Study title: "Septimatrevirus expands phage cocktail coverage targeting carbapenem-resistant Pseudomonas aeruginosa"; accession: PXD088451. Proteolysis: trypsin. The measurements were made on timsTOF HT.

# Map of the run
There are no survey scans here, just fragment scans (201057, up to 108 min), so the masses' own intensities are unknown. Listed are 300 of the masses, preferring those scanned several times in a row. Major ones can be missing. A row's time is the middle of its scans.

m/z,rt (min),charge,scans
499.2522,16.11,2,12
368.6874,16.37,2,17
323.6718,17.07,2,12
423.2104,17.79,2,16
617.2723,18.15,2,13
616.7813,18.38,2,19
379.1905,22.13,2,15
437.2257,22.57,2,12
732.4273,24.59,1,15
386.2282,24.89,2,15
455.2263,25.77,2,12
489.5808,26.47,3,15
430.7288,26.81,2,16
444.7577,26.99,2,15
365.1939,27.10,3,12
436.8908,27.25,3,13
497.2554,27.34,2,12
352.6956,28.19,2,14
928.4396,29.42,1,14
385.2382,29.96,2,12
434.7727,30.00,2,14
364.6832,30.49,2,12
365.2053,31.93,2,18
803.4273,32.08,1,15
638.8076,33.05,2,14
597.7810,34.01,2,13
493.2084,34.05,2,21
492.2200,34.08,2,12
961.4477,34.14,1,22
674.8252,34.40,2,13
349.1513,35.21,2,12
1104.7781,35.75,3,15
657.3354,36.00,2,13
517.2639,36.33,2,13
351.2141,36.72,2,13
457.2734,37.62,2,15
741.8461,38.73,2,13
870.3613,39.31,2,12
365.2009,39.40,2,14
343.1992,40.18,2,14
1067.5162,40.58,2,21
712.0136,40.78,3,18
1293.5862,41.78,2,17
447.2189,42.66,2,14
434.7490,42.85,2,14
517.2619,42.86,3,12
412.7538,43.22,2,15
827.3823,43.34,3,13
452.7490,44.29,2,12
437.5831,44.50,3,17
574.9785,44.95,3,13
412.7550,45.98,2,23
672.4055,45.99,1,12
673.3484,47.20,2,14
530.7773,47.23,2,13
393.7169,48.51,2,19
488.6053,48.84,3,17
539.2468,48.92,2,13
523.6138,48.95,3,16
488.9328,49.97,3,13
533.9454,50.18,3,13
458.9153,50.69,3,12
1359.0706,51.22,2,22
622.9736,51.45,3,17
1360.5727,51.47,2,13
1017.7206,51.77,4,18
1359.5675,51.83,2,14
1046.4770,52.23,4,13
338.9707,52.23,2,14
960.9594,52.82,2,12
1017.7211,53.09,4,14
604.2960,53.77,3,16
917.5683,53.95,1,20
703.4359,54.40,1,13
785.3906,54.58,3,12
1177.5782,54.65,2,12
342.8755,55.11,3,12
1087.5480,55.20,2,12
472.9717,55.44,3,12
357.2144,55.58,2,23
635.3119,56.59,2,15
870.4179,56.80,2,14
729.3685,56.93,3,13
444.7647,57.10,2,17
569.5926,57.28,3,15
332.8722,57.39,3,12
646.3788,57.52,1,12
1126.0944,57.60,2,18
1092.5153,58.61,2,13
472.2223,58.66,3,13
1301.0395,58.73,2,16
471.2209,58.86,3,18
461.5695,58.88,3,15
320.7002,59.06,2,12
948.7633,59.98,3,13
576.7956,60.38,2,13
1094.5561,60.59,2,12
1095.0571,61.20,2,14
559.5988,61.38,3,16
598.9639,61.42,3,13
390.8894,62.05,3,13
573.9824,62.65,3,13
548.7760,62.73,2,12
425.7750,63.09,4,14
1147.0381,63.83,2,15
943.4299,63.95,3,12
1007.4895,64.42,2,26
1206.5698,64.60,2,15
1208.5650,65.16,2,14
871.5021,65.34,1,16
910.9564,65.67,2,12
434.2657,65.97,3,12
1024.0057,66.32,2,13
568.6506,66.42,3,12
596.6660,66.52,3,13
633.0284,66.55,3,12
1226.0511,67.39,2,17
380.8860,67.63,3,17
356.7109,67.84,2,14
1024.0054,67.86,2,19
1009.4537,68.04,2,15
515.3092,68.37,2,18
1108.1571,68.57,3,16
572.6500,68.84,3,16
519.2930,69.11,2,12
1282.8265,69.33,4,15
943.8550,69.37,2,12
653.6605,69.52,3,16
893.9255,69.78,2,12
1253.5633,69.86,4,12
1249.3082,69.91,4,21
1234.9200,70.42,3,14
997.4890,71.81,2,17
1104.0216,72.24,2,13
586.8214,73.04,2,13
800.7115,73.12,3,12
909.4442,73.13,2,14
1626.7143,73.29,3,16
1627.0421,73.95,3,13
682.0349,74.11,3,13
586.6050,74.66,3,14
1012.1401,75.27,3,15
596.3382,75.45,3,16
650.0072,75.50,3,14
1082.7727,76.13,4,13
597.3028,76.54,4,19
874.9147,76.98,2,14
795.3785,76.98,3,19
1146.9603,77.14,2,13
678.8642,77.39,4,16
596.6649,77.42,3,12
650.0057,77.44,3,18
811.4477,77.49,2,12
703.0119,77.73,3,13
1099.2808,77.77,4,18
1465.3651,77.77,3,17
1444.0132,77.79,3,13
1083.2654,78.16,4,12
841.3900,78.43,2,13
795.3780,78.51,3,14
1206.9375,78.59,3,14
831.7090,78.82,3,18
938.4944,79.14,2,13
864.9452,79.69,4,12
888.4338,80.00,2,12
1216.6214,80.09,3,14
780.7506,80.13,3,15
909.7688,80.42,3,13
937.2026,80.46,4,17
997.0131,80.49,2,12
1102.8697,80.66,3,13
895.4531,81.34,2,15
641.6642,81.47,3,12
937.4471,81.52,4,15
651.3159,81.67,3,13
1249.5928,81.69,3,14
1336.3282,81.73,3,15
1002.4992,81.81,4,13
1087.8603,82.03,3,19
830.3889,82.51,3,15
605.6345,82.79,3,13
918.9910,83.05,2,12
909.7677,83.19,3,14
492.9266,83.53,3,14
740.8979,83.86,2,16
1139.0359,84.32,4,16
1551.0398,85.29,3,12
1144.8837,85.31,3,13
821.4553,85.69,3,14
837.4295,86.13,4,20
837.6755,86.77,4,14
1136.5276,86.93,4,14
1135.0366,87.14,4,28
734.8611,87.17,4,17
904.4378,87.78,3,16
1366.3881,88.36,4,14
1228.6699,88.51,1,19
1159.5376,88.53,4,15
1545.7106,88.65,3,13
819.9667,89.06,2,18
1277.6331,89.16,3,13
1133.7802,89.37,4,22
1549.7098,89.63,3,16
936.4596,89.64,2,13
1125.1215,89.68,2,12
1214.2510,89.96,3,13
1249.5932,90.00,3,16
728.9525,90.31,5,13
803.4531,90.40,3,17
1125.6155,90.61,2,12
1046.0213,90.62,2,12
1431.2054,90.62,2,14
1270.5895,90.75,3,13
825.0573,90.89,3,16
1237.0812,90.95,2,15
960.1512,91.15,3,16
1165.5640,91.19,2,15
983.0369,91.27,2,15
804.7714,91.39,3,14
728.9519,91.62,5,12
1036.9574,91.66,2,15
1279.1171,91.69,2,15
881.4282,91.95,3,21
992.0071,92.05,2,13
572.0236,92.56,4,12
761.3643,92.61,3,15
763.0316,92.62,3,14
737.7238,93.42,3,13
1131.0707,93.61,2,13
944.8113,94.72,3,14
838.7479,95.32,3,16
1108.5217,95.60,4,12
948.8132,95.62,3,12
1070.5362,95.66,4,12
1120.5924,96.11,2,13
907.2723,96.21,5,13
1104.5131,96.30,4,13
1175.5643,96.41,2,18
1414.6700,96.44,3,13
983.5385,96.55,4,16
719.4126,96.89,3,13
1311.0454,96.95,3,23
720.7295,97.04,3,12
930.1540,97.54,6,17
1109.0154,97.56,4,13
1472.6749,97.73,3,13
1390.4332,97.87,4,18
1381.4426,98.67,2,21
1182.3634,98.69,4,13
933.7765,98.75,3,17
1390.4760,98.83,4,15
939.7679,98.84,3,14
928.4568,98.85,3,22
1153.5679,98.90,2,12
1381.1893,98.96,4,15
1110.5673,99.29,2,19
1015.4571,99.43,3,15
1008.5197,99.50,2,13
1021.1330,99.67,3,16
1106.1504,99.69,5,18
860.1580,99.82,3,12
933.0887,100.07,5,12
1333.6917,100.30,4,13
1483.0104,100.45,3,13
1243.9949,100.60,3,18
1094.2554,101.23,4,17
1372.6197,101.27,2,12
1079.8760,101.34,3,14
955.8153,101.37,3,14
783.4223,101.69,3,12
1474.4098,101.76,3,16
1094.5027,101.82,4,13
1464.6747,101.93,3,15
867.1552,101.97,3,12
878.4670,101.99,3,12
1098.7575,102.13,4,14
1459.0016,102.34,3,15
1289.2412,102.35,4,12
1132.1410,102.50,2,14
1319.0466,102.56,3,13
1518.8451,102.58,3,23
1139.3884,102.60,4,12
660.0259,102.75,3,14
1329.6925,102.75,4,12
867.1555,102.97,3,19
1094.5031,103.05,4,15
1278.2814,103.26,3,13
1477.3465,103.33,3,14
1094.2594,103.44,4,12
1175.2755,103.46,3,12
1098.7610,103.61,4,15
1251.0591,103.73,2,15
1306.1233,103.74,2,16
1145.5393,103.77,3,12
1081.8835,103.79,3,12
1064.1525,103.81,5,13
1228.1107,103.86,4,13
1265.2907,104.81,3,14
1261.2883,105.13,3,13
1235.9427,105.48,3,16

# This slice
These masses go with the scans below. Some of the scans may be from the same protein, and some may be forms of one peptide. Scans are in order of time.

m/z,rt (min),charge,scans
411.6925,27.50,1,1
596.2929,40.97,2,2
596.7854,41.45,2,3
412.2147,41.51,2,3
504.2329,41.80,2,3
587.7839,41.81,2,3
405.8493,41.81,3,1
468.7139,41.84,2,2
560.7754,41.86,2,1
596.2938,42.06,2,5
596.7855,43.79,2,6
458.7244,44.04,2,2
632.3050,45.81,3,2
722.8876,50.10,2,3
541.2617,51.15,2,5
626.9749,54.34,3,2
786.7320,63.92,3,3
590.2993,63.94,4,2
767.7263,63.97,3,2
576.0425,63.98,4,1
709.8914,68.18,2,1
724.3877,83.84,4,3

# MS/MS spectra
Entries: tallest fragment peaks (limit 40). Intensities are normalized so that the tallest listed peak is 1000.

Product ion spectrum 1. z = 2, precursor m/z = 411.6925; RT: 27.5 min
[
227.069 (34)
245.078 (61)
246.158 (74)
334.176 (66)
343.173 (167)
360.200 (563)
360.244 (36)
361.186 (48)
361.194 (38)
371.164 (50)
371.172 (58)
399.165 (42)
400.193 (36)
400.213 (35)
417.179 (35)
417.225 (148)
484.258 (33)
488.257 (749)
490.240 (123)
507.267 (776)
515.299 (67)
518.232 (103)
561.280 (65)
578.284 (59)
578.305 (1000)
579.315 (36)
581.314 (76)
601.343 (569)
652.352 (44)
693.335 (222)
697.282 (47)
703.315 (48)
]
Assignments: 246.158 (y2 +AR), 360.200 (y3 +N), 507.267 (y4 +F), 578.305 (y5 +A), 693.335 (y6 +D), 245.078 (b2 +ED), 343.173 (y3-NH3), 490.240 (y4-NH3), 561.280 (y5-NH3), 227.069 (b2-H2O)
Proposed sequence: EDAFNAR (prob. 99%)
From: a variant or close relative of Uncharacterized protein (A0A6M4B9T0, Pseudomonas phage Epa15)

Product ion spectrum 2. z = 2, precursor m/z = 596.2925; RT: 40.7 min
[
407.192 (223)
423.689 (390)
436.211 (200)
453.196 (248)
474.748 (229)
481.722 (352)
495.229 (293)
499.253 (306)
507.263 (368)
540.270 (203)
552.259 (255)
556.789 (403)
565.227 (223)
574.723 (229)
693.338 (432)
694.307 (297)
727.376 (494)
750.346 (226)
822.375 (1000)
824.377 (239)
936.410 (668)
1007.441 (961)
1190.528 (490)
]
Assignments: 507.263 (y4), 693.338 (y6 +DA), 822.375 (y7 +E), 936.410 (y8 +N), 1007.441 (y9 +A), 499.253 (b5), 495.229 (y9-H2O^2), 552.259 (y10-NH3^2)
Proposed sequence: AIANEDAFNAR (prob. 99%)
From: a variant or close relative of Uncharacterized protein (A0A6M4B9T0, Pseudomonas phage Epa15)

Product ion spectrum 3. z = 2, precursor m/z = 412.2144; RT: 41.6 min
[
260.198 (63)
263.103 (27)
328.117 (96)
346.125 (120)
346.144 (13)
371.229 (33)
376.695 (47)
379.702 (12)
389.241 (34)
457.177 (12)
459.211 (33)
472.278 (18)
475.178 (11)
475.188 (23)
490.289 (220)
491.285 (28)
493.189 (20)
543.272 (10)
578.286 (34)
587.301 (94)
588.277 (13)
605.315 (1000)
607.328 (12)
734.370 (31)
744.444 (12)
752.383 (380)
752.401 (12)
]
Assignments: 260.198 (y2 +LK), 389.241 (y3 +E), 490.289 (y4 +T), 605.315 (y5 +D), 752.383 (y6 +F), 376.695 (y6^2), 371.229 (y3-H2O), 472.278 (y4-H2O), 587.301 (y5-H2O), 734.370 (y6-H2O), 263.103 (int FD), 328.117 (int DTE-H2O), 346.125 (int DTE), 459.211 (int DTEL)
Proposed sequence: AFDTELK (prob. 95%)

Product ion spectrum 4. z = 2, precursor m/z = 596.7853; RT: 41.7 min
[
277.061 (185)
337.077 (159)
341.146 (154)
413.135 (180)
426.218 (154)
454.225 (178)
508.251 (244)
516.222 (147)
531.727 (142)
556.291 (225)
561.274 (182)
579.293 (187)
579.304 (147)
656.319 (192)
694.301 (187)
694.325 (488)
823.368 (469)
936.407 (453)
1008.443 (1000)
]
Relative to scan 2, the neutral mass is about 0.99 Da heavier. Moved by the same mass: that scan's y4 to 508.251, y6 to 694.325, y7 to 823.368, y9 to 1008.443.
Assignments: 508.251 (y4), 579.293 (y5 +A), 694.325 (y6 +D), 823.368 (y7 +E), 1008.443 (y9 +AN), 561.274 (y10^2 +I)
Proposed sequence: AIANEDAFN[+0.9840]AR (prob. 90%)
From: a variant or close relative of Uncharacterized protein (A0A6M4B9T0, Pseudomonas phage Epa15)

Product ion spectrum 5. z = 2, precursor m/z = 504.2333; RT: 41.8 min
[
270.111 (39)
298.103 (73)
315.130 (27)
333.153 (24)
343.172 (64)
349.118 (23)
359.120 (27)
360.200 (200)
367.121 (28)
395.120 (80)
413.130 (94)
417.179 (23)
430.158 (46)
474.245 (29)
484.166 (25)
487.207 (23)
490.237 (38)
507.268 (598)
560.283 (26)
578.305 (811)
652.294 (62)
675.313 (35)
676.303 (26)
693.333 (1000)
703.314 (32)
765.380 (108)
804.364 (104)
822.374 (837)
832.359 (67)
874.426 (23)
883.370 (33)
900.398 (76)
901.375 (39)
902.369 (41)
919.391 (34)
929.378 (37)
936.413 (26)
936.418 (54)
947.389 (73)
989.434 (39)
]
Compared with scan 2, the neutral mass is about 184.12 Da lighter. Recurring here: that scan's y4, y6, y7 and y8. Shifted by that mass: that scan's b5 to 315.130 (b3 here).
Assignments: 360.200 (y3 +NAR), 507.268 (y4 +F), 578.305 (y5 +A), 693.333 (y6 +D), 822.374 (y7 +E), 936.418 (y8 +N), 315.130 (b3 +ANE), 430.158 (b4 +D), 343.172 (y3-NH3), 490.237 (y4-NH3), 676.303 (y6-NH3), 804.364 (y7-H2O), 919.391 (y8-NH3), 298.103 (b3-NH3), 413.130 (b4-NH3), 484.166 (b5-NH3), 359.120 (int NED)
Proposed sequence: ANEDAFNAR (prob. 99%)
From: a variant or close relative of Uncharacterized protein (A0A6M4B9T0, Pseudomonas phage Epa15)

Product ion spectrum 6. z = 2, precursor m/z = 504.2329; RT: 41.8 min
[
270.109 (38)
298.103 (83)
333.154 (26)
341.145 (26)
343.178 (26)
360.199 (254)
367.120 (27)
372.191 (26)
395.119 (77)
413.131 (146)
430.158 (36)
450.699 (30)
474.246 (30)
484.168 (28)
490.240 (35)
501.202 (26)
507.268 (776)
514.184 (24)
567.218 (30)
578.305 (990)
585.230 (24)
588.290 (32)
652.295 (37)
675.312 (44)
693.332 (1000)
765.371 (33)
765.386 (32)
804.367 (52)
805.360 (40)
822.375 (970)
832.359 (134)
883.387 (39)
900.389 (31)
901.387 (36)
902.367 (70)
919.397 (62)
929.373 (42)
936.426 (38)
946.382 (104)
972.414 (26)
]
Same precursor as scan 5 and at about the same time. The peaks in common include that scan's b4, y3, y4, y5, y6, y7 and y8.
Assignments: 360.199 (y3 +NAR), 507.268 (y4 +F), 578.305 (y5 +A), 693.332 (y6 +D), 822.375 (y7 +E), 936.426 (y8 +N), 430.158 (b4), 490.240 (y4-NH3), 804.367 (y7-H2O), 919.397 (y8-NH3), 298.103 (b3-NH3), 413.131 (b4-NH3), 484.168 (b5-NH3), 333.154 (int AFN)
Proposed sequence: ANEDAFNAR (prob. 99%)
From: a variant or close relative of Uncharacterized protein (A0A6M4B9T0, Pseudomonas phage Epa15)

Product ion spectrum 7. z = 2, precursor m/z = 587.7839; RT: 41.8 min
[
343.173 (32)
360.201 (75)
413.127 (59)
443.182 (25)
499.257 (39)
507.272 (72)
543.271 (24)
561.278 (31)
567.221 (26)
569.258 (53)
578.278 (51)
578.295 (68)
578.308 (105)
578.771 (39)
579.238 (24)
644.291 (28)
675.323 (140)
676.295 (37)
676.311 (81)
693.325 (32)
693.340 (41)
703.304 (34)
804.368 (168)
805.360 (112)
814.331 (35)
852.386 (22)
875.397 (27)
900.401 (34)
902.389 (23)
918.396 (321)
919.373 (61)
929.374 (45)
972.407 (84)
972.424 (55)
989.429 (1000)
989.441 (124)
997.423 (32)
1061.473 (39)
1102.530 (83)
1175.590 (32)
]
Assignments: none
Proposed sequence: no peptide assigned

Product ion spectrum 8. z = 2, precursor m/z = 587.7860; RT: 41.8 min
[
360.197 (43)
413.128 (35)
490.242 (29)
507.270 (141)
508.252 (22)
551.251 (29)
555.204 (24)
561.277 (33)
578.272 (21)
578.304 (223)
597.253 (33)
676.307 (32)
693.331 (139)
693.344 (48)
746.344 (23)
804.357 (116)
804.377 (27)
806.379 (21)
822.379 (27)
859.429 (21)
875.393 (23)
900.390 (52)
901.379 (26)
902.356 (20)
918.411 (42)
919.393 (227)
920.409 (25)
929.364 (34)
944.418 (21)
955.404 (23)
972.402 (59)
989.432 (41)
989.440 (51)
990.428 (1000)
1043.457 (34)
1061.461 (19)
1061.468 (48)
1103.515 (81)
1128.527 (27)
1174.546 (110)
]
Assignments: 360.197 (y3 +NAR), 507.270 (y4 +F), 578.304 (y5 +A), 693.331 (y6 +D), 822.379 (y7 +E), 919.393 (y8 +N[-17.0265]), 990.428 (y9 +A), 1103.515 (y10 +I), 597.253 (b6), 490.242 (y4-NH3), 561.277 (y5-NH3), 676.307 (y6-NH3), 804.357 (y7-H2O), 901.379 (y8-H2O), 902.356 (y8-NH3), 1174.546 (parent), 413.128 (int AN[-17.0265]ED)
Proposed sequence: AIAN[-17.0265]EDAFNAR (prob. 40%)
From: a variant or close relative of Uncharacterized protein (A0A6M4B9T0, Pseudomonas phage Epa15), if the peptide is right

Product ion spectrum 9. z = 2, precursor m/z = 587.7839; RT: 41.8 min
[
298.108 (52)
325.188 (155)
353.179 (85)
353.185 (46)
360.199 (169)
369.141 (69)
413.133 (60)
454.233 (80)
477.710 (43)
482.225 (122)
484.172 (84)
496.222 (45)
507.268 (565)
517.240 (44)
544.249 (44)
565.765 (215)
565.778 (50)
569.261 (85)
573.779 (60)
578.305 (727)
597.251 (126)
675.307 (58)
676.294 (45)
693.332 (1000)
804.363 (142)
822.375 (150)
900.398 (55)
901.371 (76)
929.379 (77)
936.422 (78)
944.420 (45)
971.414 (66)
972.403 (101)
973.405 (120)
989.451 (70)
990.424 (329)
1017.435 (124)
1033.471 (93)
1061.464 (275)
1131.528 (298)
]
Compared with scan 2, the neutral mass is about 17.02 Da lighter. Recurring here: that scan's y4, y6 and y7. Moved by the same mass: scan 2's b5 to 482.225, y9 to 990.424.
Assignments: 360.199 (y3 +NAR), 507.268 (y4 +F), 578.305 (y5 +A), 693.332 (y6 +D), 822.375 (y7 +E), 990.424 (y9 +AN[-17.0265]), 353.185 (b4), 482.225 (b5 +E), 597.251 (b6 +D), 804.363 (y7-H2O), 973.405 (y9-NH3), 325.188 (a4), 454.233 (a5), 413.133 (int AN[-17.0265]ED)
Proposed sequence: AIAN[-17.0265]EDAFNAR (prob. 60%)
From: a variant or close relative of Uncharacterized protein (A0A6M4B9T0, Pseudomonas phage Epa15), if the peptide is right

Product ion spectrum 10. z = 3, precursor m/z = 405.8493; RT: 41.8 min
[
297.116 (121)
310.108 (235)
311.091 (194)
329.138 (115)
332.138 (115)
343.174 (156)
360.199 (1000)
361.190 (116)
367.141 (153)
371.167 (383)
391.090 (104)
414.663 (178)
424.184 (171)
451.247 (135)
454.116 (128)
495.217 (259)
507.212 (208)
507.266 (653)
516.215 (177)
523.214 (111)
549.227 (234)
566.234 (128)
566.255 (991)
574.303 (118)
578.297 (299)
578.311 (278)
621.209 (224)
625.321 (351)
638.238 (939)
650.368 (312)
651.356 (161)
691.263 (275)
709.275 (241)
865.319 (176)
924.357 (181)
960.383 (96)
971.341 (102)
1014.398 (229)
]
Compared with scan 2, the neutral mass is about 23.96 Da heavier. Recurring here: that scan's y4. Moved by the same mass: that scan's b5 to 523.214, y8 to 960.383.
Assignments: 360.199 (y3 +NAR), 507.266 (y4 +F), 578.311 (y5 +A), 960.383 (y8 +NE[+23.9581]D), 516.215 (y9^2 +A), 523.214 (b5), 638.238 (b6 +D), 709.275 (b7 +A), 343.174 (y3-NH3), 414.663 (y7-H2O^2), 1014.398 (y9-NH3), 507.212 (y9-H2O^2), 621.209 (b6-NH3), 691.263 (b7-H2O), 495.217 (a5), 454.116 (int ANE[+23.9581]D)
Proposed sequence: AIANEDAFNAR + an aluminium ion in place of three protons (+23.958 Da) (site open) (prob. 90%)
From: a variant or close relative of Uncharacterized protein (A0A6M4B9T0, Pseudomonas phage Epa15)

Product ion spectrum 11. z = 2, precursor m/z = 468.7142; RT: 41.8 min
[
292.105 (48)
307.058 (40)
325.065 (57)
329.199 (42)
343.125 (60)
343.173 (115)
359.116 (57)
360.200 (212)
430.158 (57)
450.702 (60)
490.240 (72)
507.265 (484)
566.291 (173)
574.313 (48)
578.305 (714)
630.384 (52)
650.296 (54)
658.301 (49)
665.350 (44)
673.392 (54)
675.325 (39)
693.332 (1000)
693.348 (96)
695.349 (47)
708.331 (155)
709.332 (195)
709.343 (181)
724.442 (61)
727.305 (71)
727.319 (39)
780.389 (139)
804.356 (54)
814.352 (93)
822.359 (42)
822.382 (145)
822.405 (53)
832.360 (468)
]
Compared with scan 6, this peptide measures about 71.04 Da lighter. Recurring here: scan 6's y3, y4, y5, y6 and y7. Moved by the same mass: scan 6's b4 to 359.116 (b3 here).
Assignments: 360.200 (y3 +NAR), 507.265 (y4 +F), 578.305 (y5 +A), 693.332 (y6 +D), 822.382 (y7 +E), 359.116 (b3 +NED), 430.158 (b4 +A), 343.173 (y3-NH3), 490.240 (y4-NH3), 675.325 (y6-H2O), 804.356 (y7-H2O)
Proposed sequence: NEDAFNAR (prob. 99%)
From: a variant or close relative of Uncharacterized protein (A0A6M4B9T0, Pseudomonas phage Epa15)

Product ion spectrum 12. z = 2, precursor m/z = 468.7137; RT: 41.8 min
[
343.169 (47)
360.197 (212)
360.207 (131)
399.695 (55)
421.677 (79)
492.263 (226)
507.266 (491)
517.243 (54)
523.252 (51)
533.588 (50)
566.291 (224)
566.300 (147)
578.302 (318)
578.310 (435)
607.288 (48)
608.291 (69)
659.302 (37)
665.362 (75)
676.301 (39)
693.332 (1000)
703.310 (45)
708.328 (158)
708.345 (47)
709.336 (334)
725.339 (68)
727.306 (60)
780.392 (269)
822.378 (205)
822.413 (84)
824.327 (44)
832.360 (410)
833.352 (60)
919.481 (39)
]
The same precursor as scan 11 and at about the same time. Recurring here: scan 11's y3, y4, y5, y6 and y7.
Assignments: 360.197 (y3 +NAR), 507.266 (y4 +F), 578.302 (y5 +A), 693.332 (y6 +D), 822.378 (y7 +E), 343.169 (y3-NH3), 676.301 (y6-NH3)
Proposed sequence: NEDAFNAR (prob. 99%)
From: a variant or close relative of Uncharacterized protein (A0A6M4B9T0, Pseudomonas phage Epa15)

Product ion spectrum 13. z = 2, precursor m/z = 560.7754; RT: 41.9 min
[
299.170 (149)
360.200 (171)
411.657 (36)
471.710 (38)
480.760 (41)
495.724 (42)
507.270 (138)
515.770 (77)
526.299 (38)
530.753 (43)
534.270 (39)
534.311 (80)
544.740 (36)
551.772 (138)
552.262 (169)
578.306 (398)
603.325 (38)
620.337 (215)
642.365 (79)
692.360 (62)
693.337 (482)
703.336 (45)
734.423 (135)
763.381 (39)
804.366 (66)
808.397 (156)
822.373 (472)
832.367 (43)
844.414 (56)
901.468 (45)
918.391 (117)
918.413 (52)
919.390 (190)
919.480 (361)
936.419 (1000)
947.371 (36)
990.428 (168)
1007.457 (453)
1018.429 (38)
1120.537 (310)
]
Against scan 2, the neutral mass is about 71.03 Da lighter. The peaks in common include scan 2's y4, y6, y7, y8 and y9.
Assignments: 360.200 (y3 +NAR), 507.270 (y4 +F), 578.306 (y5 +A), 693.337 (y6 +D), 822.373 (y7 +E), 936.419 (y8 +N), 1007.457 (y9 +A), 299.170 (b3 +IAN), 804.366 (y7-H2O), 918.413 (y8-H2O), 919.390 (y8-NH3), 990.428 (y9-NH3), 495.724 (y9-NH3^2), 551.772 (parent-H2O^2), 552.262 (parent-NH3^2), 1120.537 (parent)
Proposed sequence: IANEDAFNAR (prob. 99%)
From: a variant or close relative of Uncharacterized protein (A0A6M4B9T0, Pseudomonas phage Epa15)

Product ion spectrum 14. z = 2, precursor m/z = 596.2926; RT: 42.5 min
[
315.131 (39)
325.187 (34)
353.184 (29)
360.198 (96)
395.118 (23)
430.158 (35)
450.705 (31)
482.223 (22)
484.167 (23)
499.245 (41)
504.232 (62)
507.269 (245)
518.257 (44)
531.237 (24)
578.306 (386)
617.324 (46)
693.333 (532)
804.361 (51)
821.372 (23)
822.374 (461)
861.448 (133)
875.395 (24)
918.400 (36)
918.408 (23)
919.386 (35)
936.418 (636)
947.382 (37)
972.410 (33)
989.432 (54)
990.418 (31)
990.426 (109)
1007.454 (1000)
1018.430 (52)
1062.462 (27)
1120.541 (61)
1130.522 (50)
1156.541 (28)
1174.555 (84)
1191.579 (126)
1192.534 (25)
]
Same precursor as scan 2, but 2 min later. Recurring here: that scan's y4, y6, y7, y8 and y9.
Assignments: 360.198 (y3 +NAR), 507.269 (y4 +F), 578.306 (y5 +A), 693.333 (y6 +D), 822.374 (y7 +E), 936.418 (y8 +N), 1007.454 (y9 +A), 504.232 (y9^2), 1120.541 (y10 +I), 804.361 (y7-H2O), 918.408 (y8-H2O), 919.386 (y8-NH3), 990.426 (y9-NH3), 353.184 (b4-NH3), 482.223 (b5-NH3), 1191.579 (parent), 315.131 (int ANE), 430.158 (int ANED)
Proposed sequence: AIANEDAFNAR (prob. 99%)
From: a variant or close relative of Uncharacterized protein (A0A6M4B9T0, Pseudomonas phage Epa15)

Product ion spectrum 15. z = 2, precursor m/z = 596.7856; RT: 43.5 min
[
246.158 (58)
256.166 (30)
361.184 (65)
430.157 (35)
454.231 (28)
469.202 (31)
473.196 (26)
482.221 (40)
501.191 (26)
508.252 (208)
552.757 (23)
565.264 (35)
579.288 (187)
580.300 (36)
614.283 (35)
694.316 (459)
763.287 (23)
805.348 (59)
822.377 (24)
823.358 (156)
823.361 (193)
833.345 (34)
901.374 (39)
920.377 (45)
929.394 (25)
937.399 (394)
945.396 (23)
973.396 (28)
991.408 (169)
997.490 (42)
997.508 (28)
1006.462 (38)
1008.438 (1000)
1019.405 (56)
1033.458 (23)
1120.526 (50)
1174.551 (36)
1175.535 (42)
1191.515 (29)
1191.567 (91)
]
Same precursor as scan 4, but 2 min later. Shared peaks include scan 4's y4, y5, y6, y7 and y9.
Assignments: 246.158 (y2 +AR), 361.184 (y3 +N[+0.9840]), 508.252 (y4 +F), 579.288 (y5 +A), 694.316 (y6 +D), 823.358 (y7 +E), 937.399 (y8 +N), 469.202 (y8^2), 1008.438 (y9 +A), 256.166 (b3 +AIA), 614.283 (b6 +NED), 805.348 (y7-H2O), 920.377 (y8-NH3), 991.408 (y9-NH3), 552.757 (y10-NH3^2), 482.221 (b5-NH3), 929.394 (b9-H2O), 430.157 (int ANED)
Proposed sequence: AIANEDAFN[+0.9840]AR (prob. 99%)
From: a variant or close relative of Uncharacterized protein (A0A6M4B9T0, Pseudomonas phage Epa15)

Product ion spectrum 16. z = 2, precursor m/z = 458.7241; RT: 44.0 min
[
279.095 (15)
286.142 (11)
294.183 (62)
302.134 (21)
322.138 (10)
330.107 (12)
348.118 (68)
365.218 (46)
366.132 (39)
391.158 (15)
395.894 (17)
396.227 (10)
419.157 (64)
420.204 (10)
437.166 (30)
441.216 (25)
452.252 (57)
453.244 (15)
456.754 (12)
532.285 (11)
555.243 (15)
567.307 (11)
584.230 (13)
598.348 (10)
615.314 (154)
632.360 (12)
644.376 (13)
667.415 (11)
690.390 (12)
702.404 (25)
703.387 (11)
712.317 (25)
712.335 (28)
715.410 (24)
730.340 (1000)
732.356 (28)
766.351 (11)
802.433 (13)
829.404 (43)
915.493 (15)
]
Assignments: 294.183 (y2 +FK), 365.218 (y3 +A), 452.252 (y4 +S), 615.314 (y5 +Y), 730.340 (y6 +D), 829.404 (y7 +V), 302.134 (b3 +SVD), 712.335 (y6-H2O), 322.138 (int YSA), 348.118 (int DYS-H2O), 366.132 (int DYS), 437.166 (int DYSA)
Proposed sequence: SVDYSAFK (prob. 99%)

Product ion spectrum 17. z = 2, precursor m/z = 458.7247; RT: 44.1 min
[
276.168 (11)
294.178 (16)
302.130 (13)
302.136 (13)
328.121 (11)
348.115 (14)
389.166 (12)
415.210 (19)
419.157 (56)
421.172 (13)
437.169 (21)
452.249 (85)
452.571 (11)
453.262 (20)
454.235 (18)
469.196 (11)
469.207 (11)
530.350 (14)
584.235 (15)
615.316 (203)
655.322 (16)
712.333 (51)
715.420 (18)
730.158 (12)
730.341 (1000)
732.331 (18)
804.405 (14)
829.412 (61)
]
Same precursor as scan 16 and at about the same time. Shared peaks include scan 16's b3, y2, y4, y5, y6 and y7.
Assignments: 294.178 (y2 +FK), 452.249 (y4 +SA), 615.316 (y5 +Y), 730.341 (y6 +D), 829.412 (y7 +V), 415.210 (y7^2), 302.136 (b3 +SVD), 712.333 (y6-H2O), 437.169 (int DYSA), 469.207 (int YSAF)
Proposed sequence: SVDYSAFK (prob. 99%)

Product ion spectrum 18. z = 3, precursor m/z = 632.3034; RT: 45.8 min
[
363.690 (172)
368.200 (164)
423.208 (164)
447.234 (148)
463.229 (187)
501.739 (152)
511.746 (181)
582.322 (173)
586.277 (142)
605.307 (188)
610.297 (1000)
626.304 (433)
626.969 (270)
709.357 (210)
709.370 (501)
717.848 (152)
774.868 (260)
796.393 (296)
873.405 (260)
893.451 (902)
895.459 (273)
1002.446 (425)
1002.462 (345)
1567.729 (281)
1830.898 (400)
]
Assignments: 463.229 (y4), 610.297 (y5 +F), 709.357 (y6 +V), 796.393 (y7 +S), 893.451 (y8 +P), 447.234 (y8^2), 511.746 (y9^2 +E), 582.322 (b6), 363.690 (b8^2 +SG), 873.405 (b9 +M[+15.9949]), 1002.462 (b10 +E), 501.739 (b10^2), 626.304 (parent-H2O^3)
Proposed sequence: T[-18.0106]SKPSVSGM[+15.9949]EPSVFSSNR (prob. 10%); TS[-18.0106]KPSVSGM[+15.9949]EPSVFSSNR (prob. 10%); TSKPS[-18.0106]VSGM[+15.9949]EPSVFSSNR (prob. 10%); TSKPSVS[-18.0106]GM[+15.9949]EPSVFSSNR (prob. 5%)
These differ only in where the modification sits.
From: a variant or close relative of Uncharacterized protein (A0A6M4B9T0, Pseudomonas phage Epa15), if the peptide is right

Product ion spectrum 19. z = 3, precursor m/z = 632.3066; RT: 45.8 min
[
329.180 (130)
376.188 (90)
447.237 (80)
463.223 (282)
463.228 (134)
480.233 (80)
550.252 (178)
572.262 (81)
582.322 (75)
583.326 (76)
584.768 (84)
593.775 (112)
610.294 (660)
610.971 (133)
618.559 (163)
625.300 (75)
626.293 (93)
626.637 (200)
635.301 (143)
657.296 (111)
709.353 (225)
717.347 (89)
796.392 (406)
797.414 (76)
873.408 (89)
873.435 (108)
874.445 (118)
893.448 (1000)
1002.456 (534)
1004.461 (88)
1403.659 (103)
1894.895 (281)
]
Assignments: 376.188 (y3 +SNR), 463.228 (y4 +S), 610.294 (y5 +F), 709.353 (y6 +V), 796.392 (y7 +S), 893.448 (y8 +P), 657.296 (y12^2), 582.322 (b6), 873.408 (b9 +SGM[+15.9949]), 1002.456 (b10 +E), 550.252 (b11^2 +P), 593.775 (b12^2 +S), 1004.461 (y9-H2O), 584.768 (b12-H2O^2), 610.971 (parent-CH4SO^3), 626.293 (parent-H2O^3), 626.637 (parent-NH3^3), 1894.895 (parent)
Proposed sequence: T[-18.0106]SKPSVSGM[+15.9949]EPSVFSSNR (prob. 15%); TS[-18.0106]KPSVSGM[+15.9949]EPSVFSSNR (prob. 10%); TSKPS[-18.0106]VSGM[+15.9949]EPSVFSSNR (prob. 10%)
These differ only in where the modification sits.
From: a variant or close relative of Uncharacterized protein (A0A6M4B9T0, Pseudomonas phage Epa15), if the peptide is right

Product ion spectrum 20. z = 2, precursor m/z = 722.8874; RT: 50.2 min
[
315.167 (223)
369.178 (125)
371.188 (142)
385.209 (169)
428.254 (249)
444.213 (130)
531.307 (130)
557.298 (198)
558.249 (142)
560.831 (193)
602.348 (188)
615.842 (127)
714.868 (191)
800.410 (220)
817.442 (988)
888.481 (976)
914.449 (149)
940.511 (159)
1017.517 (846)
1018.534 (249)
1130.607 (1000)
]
Assignments: 531.307 (y5), 602.348 (y6 +A), 817.442 (y8 +QS), 888.481 (y9 +A), 1017.517 (y10 +E), 1130.607 (y11 +I), 315.167 (b3 +SQV), 428.254 (b4 +I), 557.298 (b5 +E), 914.449 (b9), 800.410 (y8-NH3), 385.209 (int AIEA)
Proposed sequence: SQVIEAQSAIEAAK (prob. 90%)

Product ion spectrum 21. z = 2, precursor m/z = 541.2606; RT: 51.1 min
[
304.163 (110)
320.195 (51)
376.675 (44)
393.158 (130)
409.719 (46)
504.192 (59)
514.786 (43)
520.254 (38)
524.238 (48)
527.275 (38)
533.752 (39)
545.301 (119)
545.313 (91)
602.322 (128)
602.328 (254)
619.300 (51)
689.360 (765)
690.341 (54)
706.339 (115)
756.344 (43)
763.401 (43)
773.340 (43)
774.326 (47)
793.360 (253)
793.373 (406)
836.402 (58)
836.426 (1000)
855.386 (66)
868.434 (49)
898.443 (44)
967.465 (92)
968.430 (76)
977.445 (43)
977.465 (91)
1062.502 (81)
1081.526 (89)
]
Assignments: 304.163 (y2 +ER), 545.301 (y5 +GAL), 602.328 (y6 +G), 689.360 (y7 +S), 836.426 (y8 +F), 967.465 (y9 +M), 393.158 (b3 +NMF), 409.719 (y8-H2O^2)
Proposed sequence: NMFSGGALER (prob. 99%)

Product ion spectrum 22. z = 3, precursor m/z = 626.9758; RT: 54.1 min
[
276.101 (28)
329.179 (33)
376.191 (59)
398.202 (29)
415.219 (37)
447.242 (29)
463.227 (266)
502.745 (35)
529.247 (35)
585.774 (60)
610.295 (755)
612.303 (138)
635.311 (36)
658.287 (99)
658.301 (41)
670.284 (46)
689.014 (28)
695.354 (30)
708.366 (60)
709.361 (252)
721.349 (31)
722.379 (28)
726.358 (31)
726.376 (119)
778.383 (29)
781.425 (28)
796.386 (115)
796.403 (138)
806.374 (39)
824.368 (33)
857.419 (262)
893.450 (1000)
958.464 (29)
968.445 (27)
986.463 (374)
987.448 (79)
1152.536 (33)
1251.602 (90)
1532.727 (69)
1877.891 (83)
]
Assignments: 376.191 (y3 +SNR), 463.227 (y4 +S), 610.295 (y5 +F), 709.361 (y6 +V), 796.403 (y7 +S), 893.450 (y8 +P), 726.376 (b8), 857.419 (b9 +M), 986.463 (b10 +E), 585.774 (b12^2 +PS), 635.311 (b13^2 +V), 778.383 (y7-H2O), 502.745 (y9-H2O^2), 708.366 (b8-H2O), 968.445 (b10-H2O), 1152.536 (b12-H2O), 1251.602 (b13-H2O), 958.464 (a10), 276.101 (int SGM)
Proposed sequence: T[-18.0106]SKPSVSGMEPSVFSSNR (prob. 10%); TS[-18.0106]KPSVSGMEPSVFSSNR (prob. 10%); TSKPSVS[-18.0106]GMEPSVFSSNR (prob. 10%); TSKPS[-18.0106]VSGMEPSVFSSNR (prob. 10%)
These differ only in where the modification sits.
From: a variant or close relative of Uncharacterized protein (A0A6M4B9T0, Pseudomonas phage Epa15), if the peptide is right

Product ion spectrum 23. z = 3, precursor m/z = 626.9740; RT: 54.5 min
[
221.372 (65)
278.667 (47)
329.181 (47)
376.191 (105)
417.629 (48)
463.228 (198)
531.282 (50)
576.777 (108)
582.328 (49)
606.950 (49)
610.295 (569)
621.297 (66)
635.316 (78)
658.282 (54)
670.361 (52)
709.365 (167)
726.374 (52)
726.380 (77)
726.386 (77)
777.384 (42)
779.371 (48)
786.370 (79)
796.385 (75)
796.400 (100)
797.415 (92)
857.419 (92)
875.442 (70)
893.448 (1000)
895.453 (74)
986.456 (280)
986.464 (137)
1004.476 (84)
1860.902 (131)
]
Assignments: 376.191 (y3 +SNR), 463.228 (y4 +S), 610.295 (y5 +F), 709.365 (y6 +V), 796.400 (y7 +S), 893.448 (y8 +P), 582.328 (b6), 726.380 (b8 +SG), 857.419 (b9 +M), 986.464 (b10 +E), 635.316 (b13^2 +PSV), 779.371 (y7-NH3), 875.442 (y8-H2O), 1004.476 (y9-H2O), 576.777 (b12-H2O^2), 621.297 (parent-NH3^3)
Proposed sequence: T[-18.0106]SKPSVSGMEPSVFSSNR (prob. 30%); TS[-18.0106]KPSVSGMEPSVFSSNR (prob. 20%); TSKPS[-18.0106]VSGMEPSVFSSNR (prob. 20%); TSKPSVS[-18.0106]GMEPSVFSSNR (prob. 15%)
These differ only in where the modification sits.
From: a variant or close relative of Uncharacterized protein (A0A6M4B9T0, Pseudomonas phage Epa15)

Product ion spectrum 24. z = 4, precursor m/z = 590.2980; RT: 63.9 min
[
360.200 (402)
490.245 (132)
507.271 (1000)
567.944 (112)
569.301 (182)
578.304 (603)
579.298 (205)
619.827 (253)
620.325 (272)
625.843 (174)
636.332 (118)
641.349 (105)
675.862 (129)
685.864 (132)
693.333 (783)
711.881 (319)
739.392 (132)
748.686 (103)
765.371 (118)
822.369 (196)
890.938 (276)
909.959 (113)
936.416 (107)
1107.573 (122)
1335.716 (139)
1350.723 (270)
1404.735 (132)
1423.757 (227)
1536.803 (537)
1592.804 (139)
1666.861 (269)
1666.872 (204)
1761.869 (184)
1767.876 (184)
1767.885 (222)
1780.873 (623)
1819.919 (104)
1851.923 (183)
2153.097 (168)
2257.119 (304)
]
Assignments: 360.200 (y3 +NAR), 507.271 (y4 +F), 578.304 (y5 +A), 693.333 (y6 +D), 822.369 (y7 +E), 936.416 (y8 +N), 909.959 (y16^2), 2257.119 (y20), 619.827 (b11^2), 711.881 (b13^2 +IA), 1536.803 (b14 +N), 1780.873 (b16 +ED), 890.938 (b16^2), 1851.923 (b17 +A), 490.245 (y4-NH3), 2153.097 (y19-NH3), 1404.735 (b13-H2O), 620.325 (b11^2 M+1)
Proposed sequence: TSTIHVDVEK[+57.0215]AIANEDAFNAR (prob. 25%); [+57.0215]-TSTIHVDVEKAIANEDAFNAR (prob. 5%)
These differ only in where the modification sits.
From: a variant or close relative of Uncharacterized protein (A0A6M4B9T0, Pseudomonas phage Epa15), if the peptide is right

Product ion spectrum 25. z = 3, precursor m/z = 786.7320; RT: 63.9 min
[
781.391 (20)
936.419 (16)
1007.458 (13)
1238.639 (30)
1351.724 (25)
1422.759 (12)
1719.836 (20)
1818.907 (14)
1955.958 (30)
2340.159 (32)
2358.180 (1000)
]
Assignments: 936.419 (y8), 1007.458 (y9 +A), 1719.836 (y15), 1818.907 (y16 +V), 1955.958 (y17 +H), 1238.639 (b11), 1351.724 (b12 +I), 1422.759 (b13 +A), 2358.180 (parent)
Proposed sequence: TSTIHVDVEK[+57.0215]AIANEDAFNAR (prob. 30%)
From: a variant or close relative of Uncharacterized protein (A0A6M4B9T0, Pseudomonas phage Epa15), if the peptide is right

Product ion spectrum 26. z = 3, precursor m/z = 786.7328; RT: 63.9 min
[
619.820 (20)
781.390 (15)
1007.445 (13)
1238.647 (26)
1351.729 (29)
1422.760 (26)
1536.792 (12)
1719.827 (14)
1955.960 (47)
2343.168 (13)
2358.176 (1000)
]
Assignments: 1007.445 (y9), 1719.827 (y15), 1955.960 (y17 +HV), 1238.647 (b11), 619.820 (b11^2), 1351.729 (b12 +I), 1422.760 (b13 +A), 1536.792 (b14 +N), 2358.176 (parent)
Proposed sequence: TSTIHVDVEK[+57.0215]AIANEDAFNAR (prob. 30%)
From: a variant or close relative of Uncharacterized protein (A0A6M4B9T0, Pseudomonas phage Epa15), if the peptide is right

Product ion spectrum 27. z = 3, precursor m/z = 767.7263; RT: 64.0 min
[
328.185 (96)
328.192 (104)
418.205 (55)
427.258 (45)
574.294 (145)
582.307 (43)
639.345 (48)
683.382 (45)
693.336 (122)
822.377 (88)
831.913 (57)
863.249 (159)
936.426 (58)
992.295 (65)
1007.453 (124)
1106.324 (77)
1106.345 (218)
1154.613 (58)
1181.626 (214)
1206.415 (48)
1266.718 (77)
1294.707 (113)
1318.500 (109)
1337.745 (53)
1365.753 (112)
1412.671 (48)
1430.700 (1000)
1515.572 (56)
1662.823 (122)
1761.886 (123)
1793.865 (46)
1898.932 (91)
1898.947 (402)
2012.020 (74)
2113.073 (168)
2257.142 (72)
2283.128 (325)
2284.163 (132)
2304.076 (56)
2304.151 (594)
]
Relative to scan 14, the neutral mass is about 1109.59 Da heavier. Shared peaks include that scan's y6, y7, y8 and y9.
Assignments: 693.336 (y6), 822.377 (y7 +E), 936.426 (y8 +N), 1007.453 (y9 +A), 1662.823 (y15), 831.913 (y15^2), 1761.886 (y16 +V), 1898.932 (y17 +H), 2012.020 (y18 +I), 2113.073 (y19 +T), 639.345 (b6), 1181.626 (b11), 1294.707 (b12 +I), 1365.753 (b13 +A), 683.382 (b13^2), 1430.700 (y13-H2O), 582.307 (b11-H2O^2), 1266.718 (a12), 1337.745 (a13)
Proposed sequence: TSTIHVDVEKAIANEDAFNAR (prob. 99%)
From: a variant or close relative of Uncharacterized protein (A0A6M4B9T0, Pseudomonas phage Epa15)

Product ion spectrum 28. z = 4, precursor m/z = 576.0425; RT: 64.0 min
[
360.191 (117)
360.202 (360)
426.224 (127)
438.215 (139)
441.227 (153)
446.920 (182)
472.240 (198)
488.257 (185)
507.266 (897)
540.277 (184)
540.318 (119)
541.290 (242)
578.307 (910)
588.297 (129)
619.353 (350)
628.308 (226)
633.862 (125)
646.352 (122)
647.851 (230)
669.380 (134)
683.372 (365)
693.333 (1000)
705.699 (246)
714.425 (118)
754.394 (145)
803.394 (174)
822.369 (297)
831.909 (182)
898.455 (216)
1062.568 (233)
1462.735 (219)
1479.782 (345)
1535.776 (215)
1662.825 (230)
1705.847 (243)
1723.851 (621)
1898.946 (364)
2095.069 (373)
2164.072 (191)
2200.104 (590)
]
The same neutral mass as scan 27, in a different charge state and at about the same time. Recurring here: scan 27's b13^2, y6, y7, y15, y15^2 and y17.
Assignments: 360.202 (y3 +NAR), 507.266 (y4 +F), 578.307 (y5 +A), 693.333 (y6 +D), 822.369 (y7 +E), 1662.825 (y15), 831.909 (y15^2), 1898.946 (y17 +HV), 2200.104 (y20 +STI), 540.277 (b5), 647.851 (b12^2), 683.372 (b13^2 +A), 1479.782 (b14 +N), 1723.851 (b16 +ED), 2095.069 (y19-H2O), 1462.735 (b14-NH3), 1705.847 (b16-H2O), 472.240 (int DVEK)
Proposed sequence: TSTIHVDVEKAIANEDAFNAR (prob. 99%)
From: a variant or close relative of Uncharacterized protein (A0A6M4B9T0, Pseudomonas phage Epa15)

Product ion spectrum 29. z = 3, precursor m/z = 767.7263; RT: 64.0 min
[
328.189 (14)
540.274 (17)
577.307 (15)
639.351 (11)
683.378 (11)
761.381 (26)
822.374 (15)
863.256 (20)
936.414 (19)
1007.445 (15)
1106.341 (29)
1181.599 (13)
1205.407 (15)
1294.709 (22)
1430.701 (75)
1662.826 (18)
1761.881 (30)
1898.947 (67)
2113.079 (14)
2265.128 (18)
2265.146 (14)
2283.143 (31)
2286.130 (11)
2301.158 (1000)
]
Same precursor as scan 27 and at about the same time. Recurring here: that scan's b13^2, y7, y8, y9, y15, y16, y17 and y19.
Assignments: 822.374 (y7), 936.414 (y8 +N), 1007.445 (y9 +A), 1662.826 (y15), 1761.881 (y16 +V), 1898.947 (y17 +H), 2113.079 (y19 +TI), 540.274 (b5), 639.351 (b6 +V), 1181.599 (b11), 1294.709 (b12 +I), 683.378 (b13^2 +A), 1430.701 (y13-H2O), 2301.158 (parent)
Proposed sequence: TSTIHVDVEKAIANEDAFNAR (prob. 90%)
From: a variant or close relative of Uncharacterized protein (A0A6M4B9T0, Pseudomonas phage Epa15)

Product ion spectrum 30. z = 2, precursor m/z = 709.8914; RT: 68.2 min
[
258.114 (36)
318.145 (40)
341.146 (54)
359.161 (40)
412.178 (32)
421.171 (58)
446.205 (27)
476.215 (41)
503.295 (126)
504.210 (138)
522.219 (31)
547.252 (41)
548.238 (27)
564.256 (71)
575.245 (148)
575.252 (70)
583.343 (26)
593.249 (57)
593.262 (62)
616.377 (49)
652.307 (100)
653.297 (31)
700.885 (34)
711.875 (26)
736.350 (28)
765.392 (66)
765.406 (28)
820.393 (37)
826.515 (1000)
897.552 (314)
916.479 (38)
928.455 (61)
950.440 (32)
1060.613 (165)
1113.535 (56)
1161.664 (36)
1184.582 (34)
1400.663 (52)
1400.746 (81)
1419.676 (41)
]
Assignments: 503.295 (y5), 616.377 (y6 +L), 826.515 (y8 +PL), 897.552 (y9 +A), 1060.613 (y10 +Y), 1161.664 (y11 +T), 359.161 (b4), 522.219 (b5 +Y), 593.262 (b6 +A), 916.479 (b9 +PLL), 341.146 (b4-H2O), 504.210 (b5-H2O), 575.245 (b6-H2O), 700.885 (parent-H2O^2)
Proposed sequence: GEATYAPLLGTVAR (prob. 90%)

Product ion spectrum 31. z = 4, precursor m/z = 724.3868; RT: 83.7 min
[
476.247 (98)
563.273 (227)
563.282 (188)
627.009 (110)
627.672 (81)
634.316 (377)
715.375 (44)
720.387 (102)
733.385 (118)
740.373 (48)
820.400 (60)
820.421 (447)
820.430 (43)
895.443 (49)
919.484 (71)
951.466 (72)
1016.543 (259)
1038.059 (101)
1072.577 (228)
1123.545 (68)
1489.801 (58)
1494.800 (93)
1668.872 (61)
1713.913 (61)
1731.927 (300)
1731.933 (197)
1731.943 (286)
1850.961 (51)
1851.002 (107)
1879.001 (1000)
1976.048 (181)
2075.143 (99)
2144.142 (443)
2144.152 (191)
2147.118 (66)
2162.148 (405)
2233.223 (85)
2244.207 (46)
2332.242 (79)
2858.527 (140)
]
Assignments: 476.247 (y4), 563.282 (y5 +S), 634.316 (y6 +A), 733.385 (y7 +V), 820.421 (y8 +S), 919.484 (y9 +V), 1016.543 (y10 +P), 1731.927 (b16), 1879.001 (b17 +F), 627.009 (b17^3), 1976.048 (b18 +P), 2075.143 (b19 +V), 1038.059 (b19^2), 2162.148 (b20 +S), 2332.242 (b22 +VA), 715.375 (y7-H2O), 1713.913 (b16-H2O), 2144.142 (b20-H2O), 1072.577 (b20-H2O^2), 2244.207 (b21-NH3), 1851.002 (a17)
Proposed sequence: LQGEHTLSLKPGEILDFPVSVASTAER (prob. 90%)

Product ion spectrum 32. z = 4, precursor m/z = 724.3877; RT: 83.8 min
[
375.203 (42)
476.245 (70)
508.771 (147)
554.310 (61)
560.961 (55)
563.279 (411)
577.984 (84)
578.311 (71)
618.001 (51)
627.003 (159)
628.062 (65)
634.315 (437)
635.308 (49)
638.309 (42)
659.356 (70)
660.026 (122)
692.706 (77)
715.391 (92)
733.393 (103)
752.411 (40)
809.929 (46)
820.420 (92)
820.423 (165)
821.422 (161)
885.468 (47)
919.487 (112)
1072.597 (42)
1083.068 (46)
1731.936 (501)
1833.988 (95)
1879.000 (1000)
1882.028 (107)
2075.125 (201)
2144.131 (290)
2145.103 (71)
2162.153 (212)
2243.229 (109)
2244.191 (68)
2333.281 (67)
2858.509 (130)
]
The same precursor as scan 31 and at about the same time. Shared peaks include that scan's b19, b20, y4, y5, y6, y7, y8 and y9.
Assignments: 375.203 (y3 +AER), 476.245 (y4 +T), 563.279 (y5 +S), 634.315 (y6 +A), 733.393 (y7 +V), 820.420 (y8 +S), 919.487 (y9 +V), 508.771 (y10^2 +P), 554.310 (b10^2), 752.411 (b14^2), 1731.936 (b16 +LD), 577.984 (b16^3), 1879.000 (b17 +F), 627.003 (b17^3), 659.356 (b18^3 +P), 2075.125 (b19 +V), 2162.153 (b20 +S), 885.468 (y17-H2O^2), 2144.131 (b20-H2O), 2145.103 (b20-NH3), 2243.229 (b21-H2O), 2244.191 (b21-NH3)
Proposed sequence: LQGEHTLSLKPGEILDFPVSVASTAER (prob. 90%)

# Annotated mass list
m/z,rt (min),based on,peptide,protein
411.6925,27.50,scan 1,EDAFNAR,a variant or close relative of Uncharacterized protein (A0A6M4B9T0)
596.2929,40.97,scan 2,AIANEDAFNAR,a variant or close relative of Uncharacterized protein (A0A6M4B9T0)
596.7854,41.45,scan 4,AIANEDAFN[+0.9840]AR,a variant or close relative of Uncharacterized protein (A0A6M4B9T0)
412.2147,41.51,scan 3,AFDTELK,-
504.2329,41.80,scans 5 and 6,ANEDAFNAR,a variant or close relative of Uncharacterized protein (A0A6M4B9T0)
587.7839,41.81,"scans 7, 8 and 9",AIAN[-17.0265]EDAFNAR (uncertain),"a variant or close relative of Uncharacterized protein (A0A6M4B9T0), if the peptide is right"
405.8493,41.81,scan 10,"AIANEDAFNAR, carrying an aluminium ion in place of three protons (+23.958 Da) at an undetermined site",a variant or close relative of Uncharacterized protein (A0A6M4B9T0)
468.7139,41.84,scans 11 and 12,NEDAFNAR,a variant or close relative of Uncharacterized protein (A0A6M4B9T0)
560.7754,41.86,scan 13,IANEDAFNAR,a variant or close relative of Uncharacterized protein (A0A6M4B9T0)
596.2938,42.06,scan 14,AIANEDAFNAR,a variant or close relative of Uncharacterized protein (A0A6M4B9T0)
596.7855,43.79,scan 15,AIANEDAFN[+0.9840]AR,a variant or close relative of Uncharacterized protein (A0A6M4B9T0)
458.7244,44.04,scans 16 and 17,SVDYSAFK,-
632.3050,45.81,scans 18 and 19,T[-18.0106]SKPSVSGM[+15.9949]EPSVFSSNR (only a guess),"a variant or close relative of Uncharacterized protein (A0A6M4B9T0), if the peptide is right"
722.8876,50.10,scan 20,SQVIEAQSAIEAAK,-
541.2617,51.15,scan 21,NMFSGGALER,-
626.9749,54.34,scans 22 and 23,T[-18.0106]SKPSVSGMEPSVFSSNR (site uncertain),a variant or close relative of Uncharacterized protein (A0A6M4B9T0)
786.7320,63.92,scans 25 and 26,TSTIHVDVEK[+57.0215]AIANEDAFNAR (only a guess),"a variant or close relative of Uncharacterized protein (A0A6M4B9T0), if the peptide is right"
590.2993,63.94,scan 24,TSTIHVDVEK[+57.0215]AIANEDAFNAR (only a guess),"a variant or close relative of Uncharacterized protein (A0A6M4B9T0), if the peptide is right"
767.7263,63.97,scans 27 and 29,TSTIHVDVEKAIANEDAFNAR,a variant or close relative of Uncharacterized protein (A0A6M4B9T0)
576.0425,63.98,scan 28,TSTIHVDVEKAIANEDAFNAR,a variant or close relative of Uncharacterized protein (A0A6M4B9T0)
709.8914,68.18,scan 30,GEATYAPLLGTVAR,-
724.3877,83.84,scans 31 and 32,LQGEHTLSLKPGEILDFPVSVASTAER,-

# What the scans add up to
- Scans 1, 2, 4, 5, 6, 10, 11, 12, 13, 14, 15, 23, 27, 28 and 29: 7 peptides of Uncharacterized protein (A0A6M4B9T0, Pseudomonas phage Epa15) or of its close relatives. Scans 8, 9, 18, 19, 22, 24, 25 and 26 may belong here too.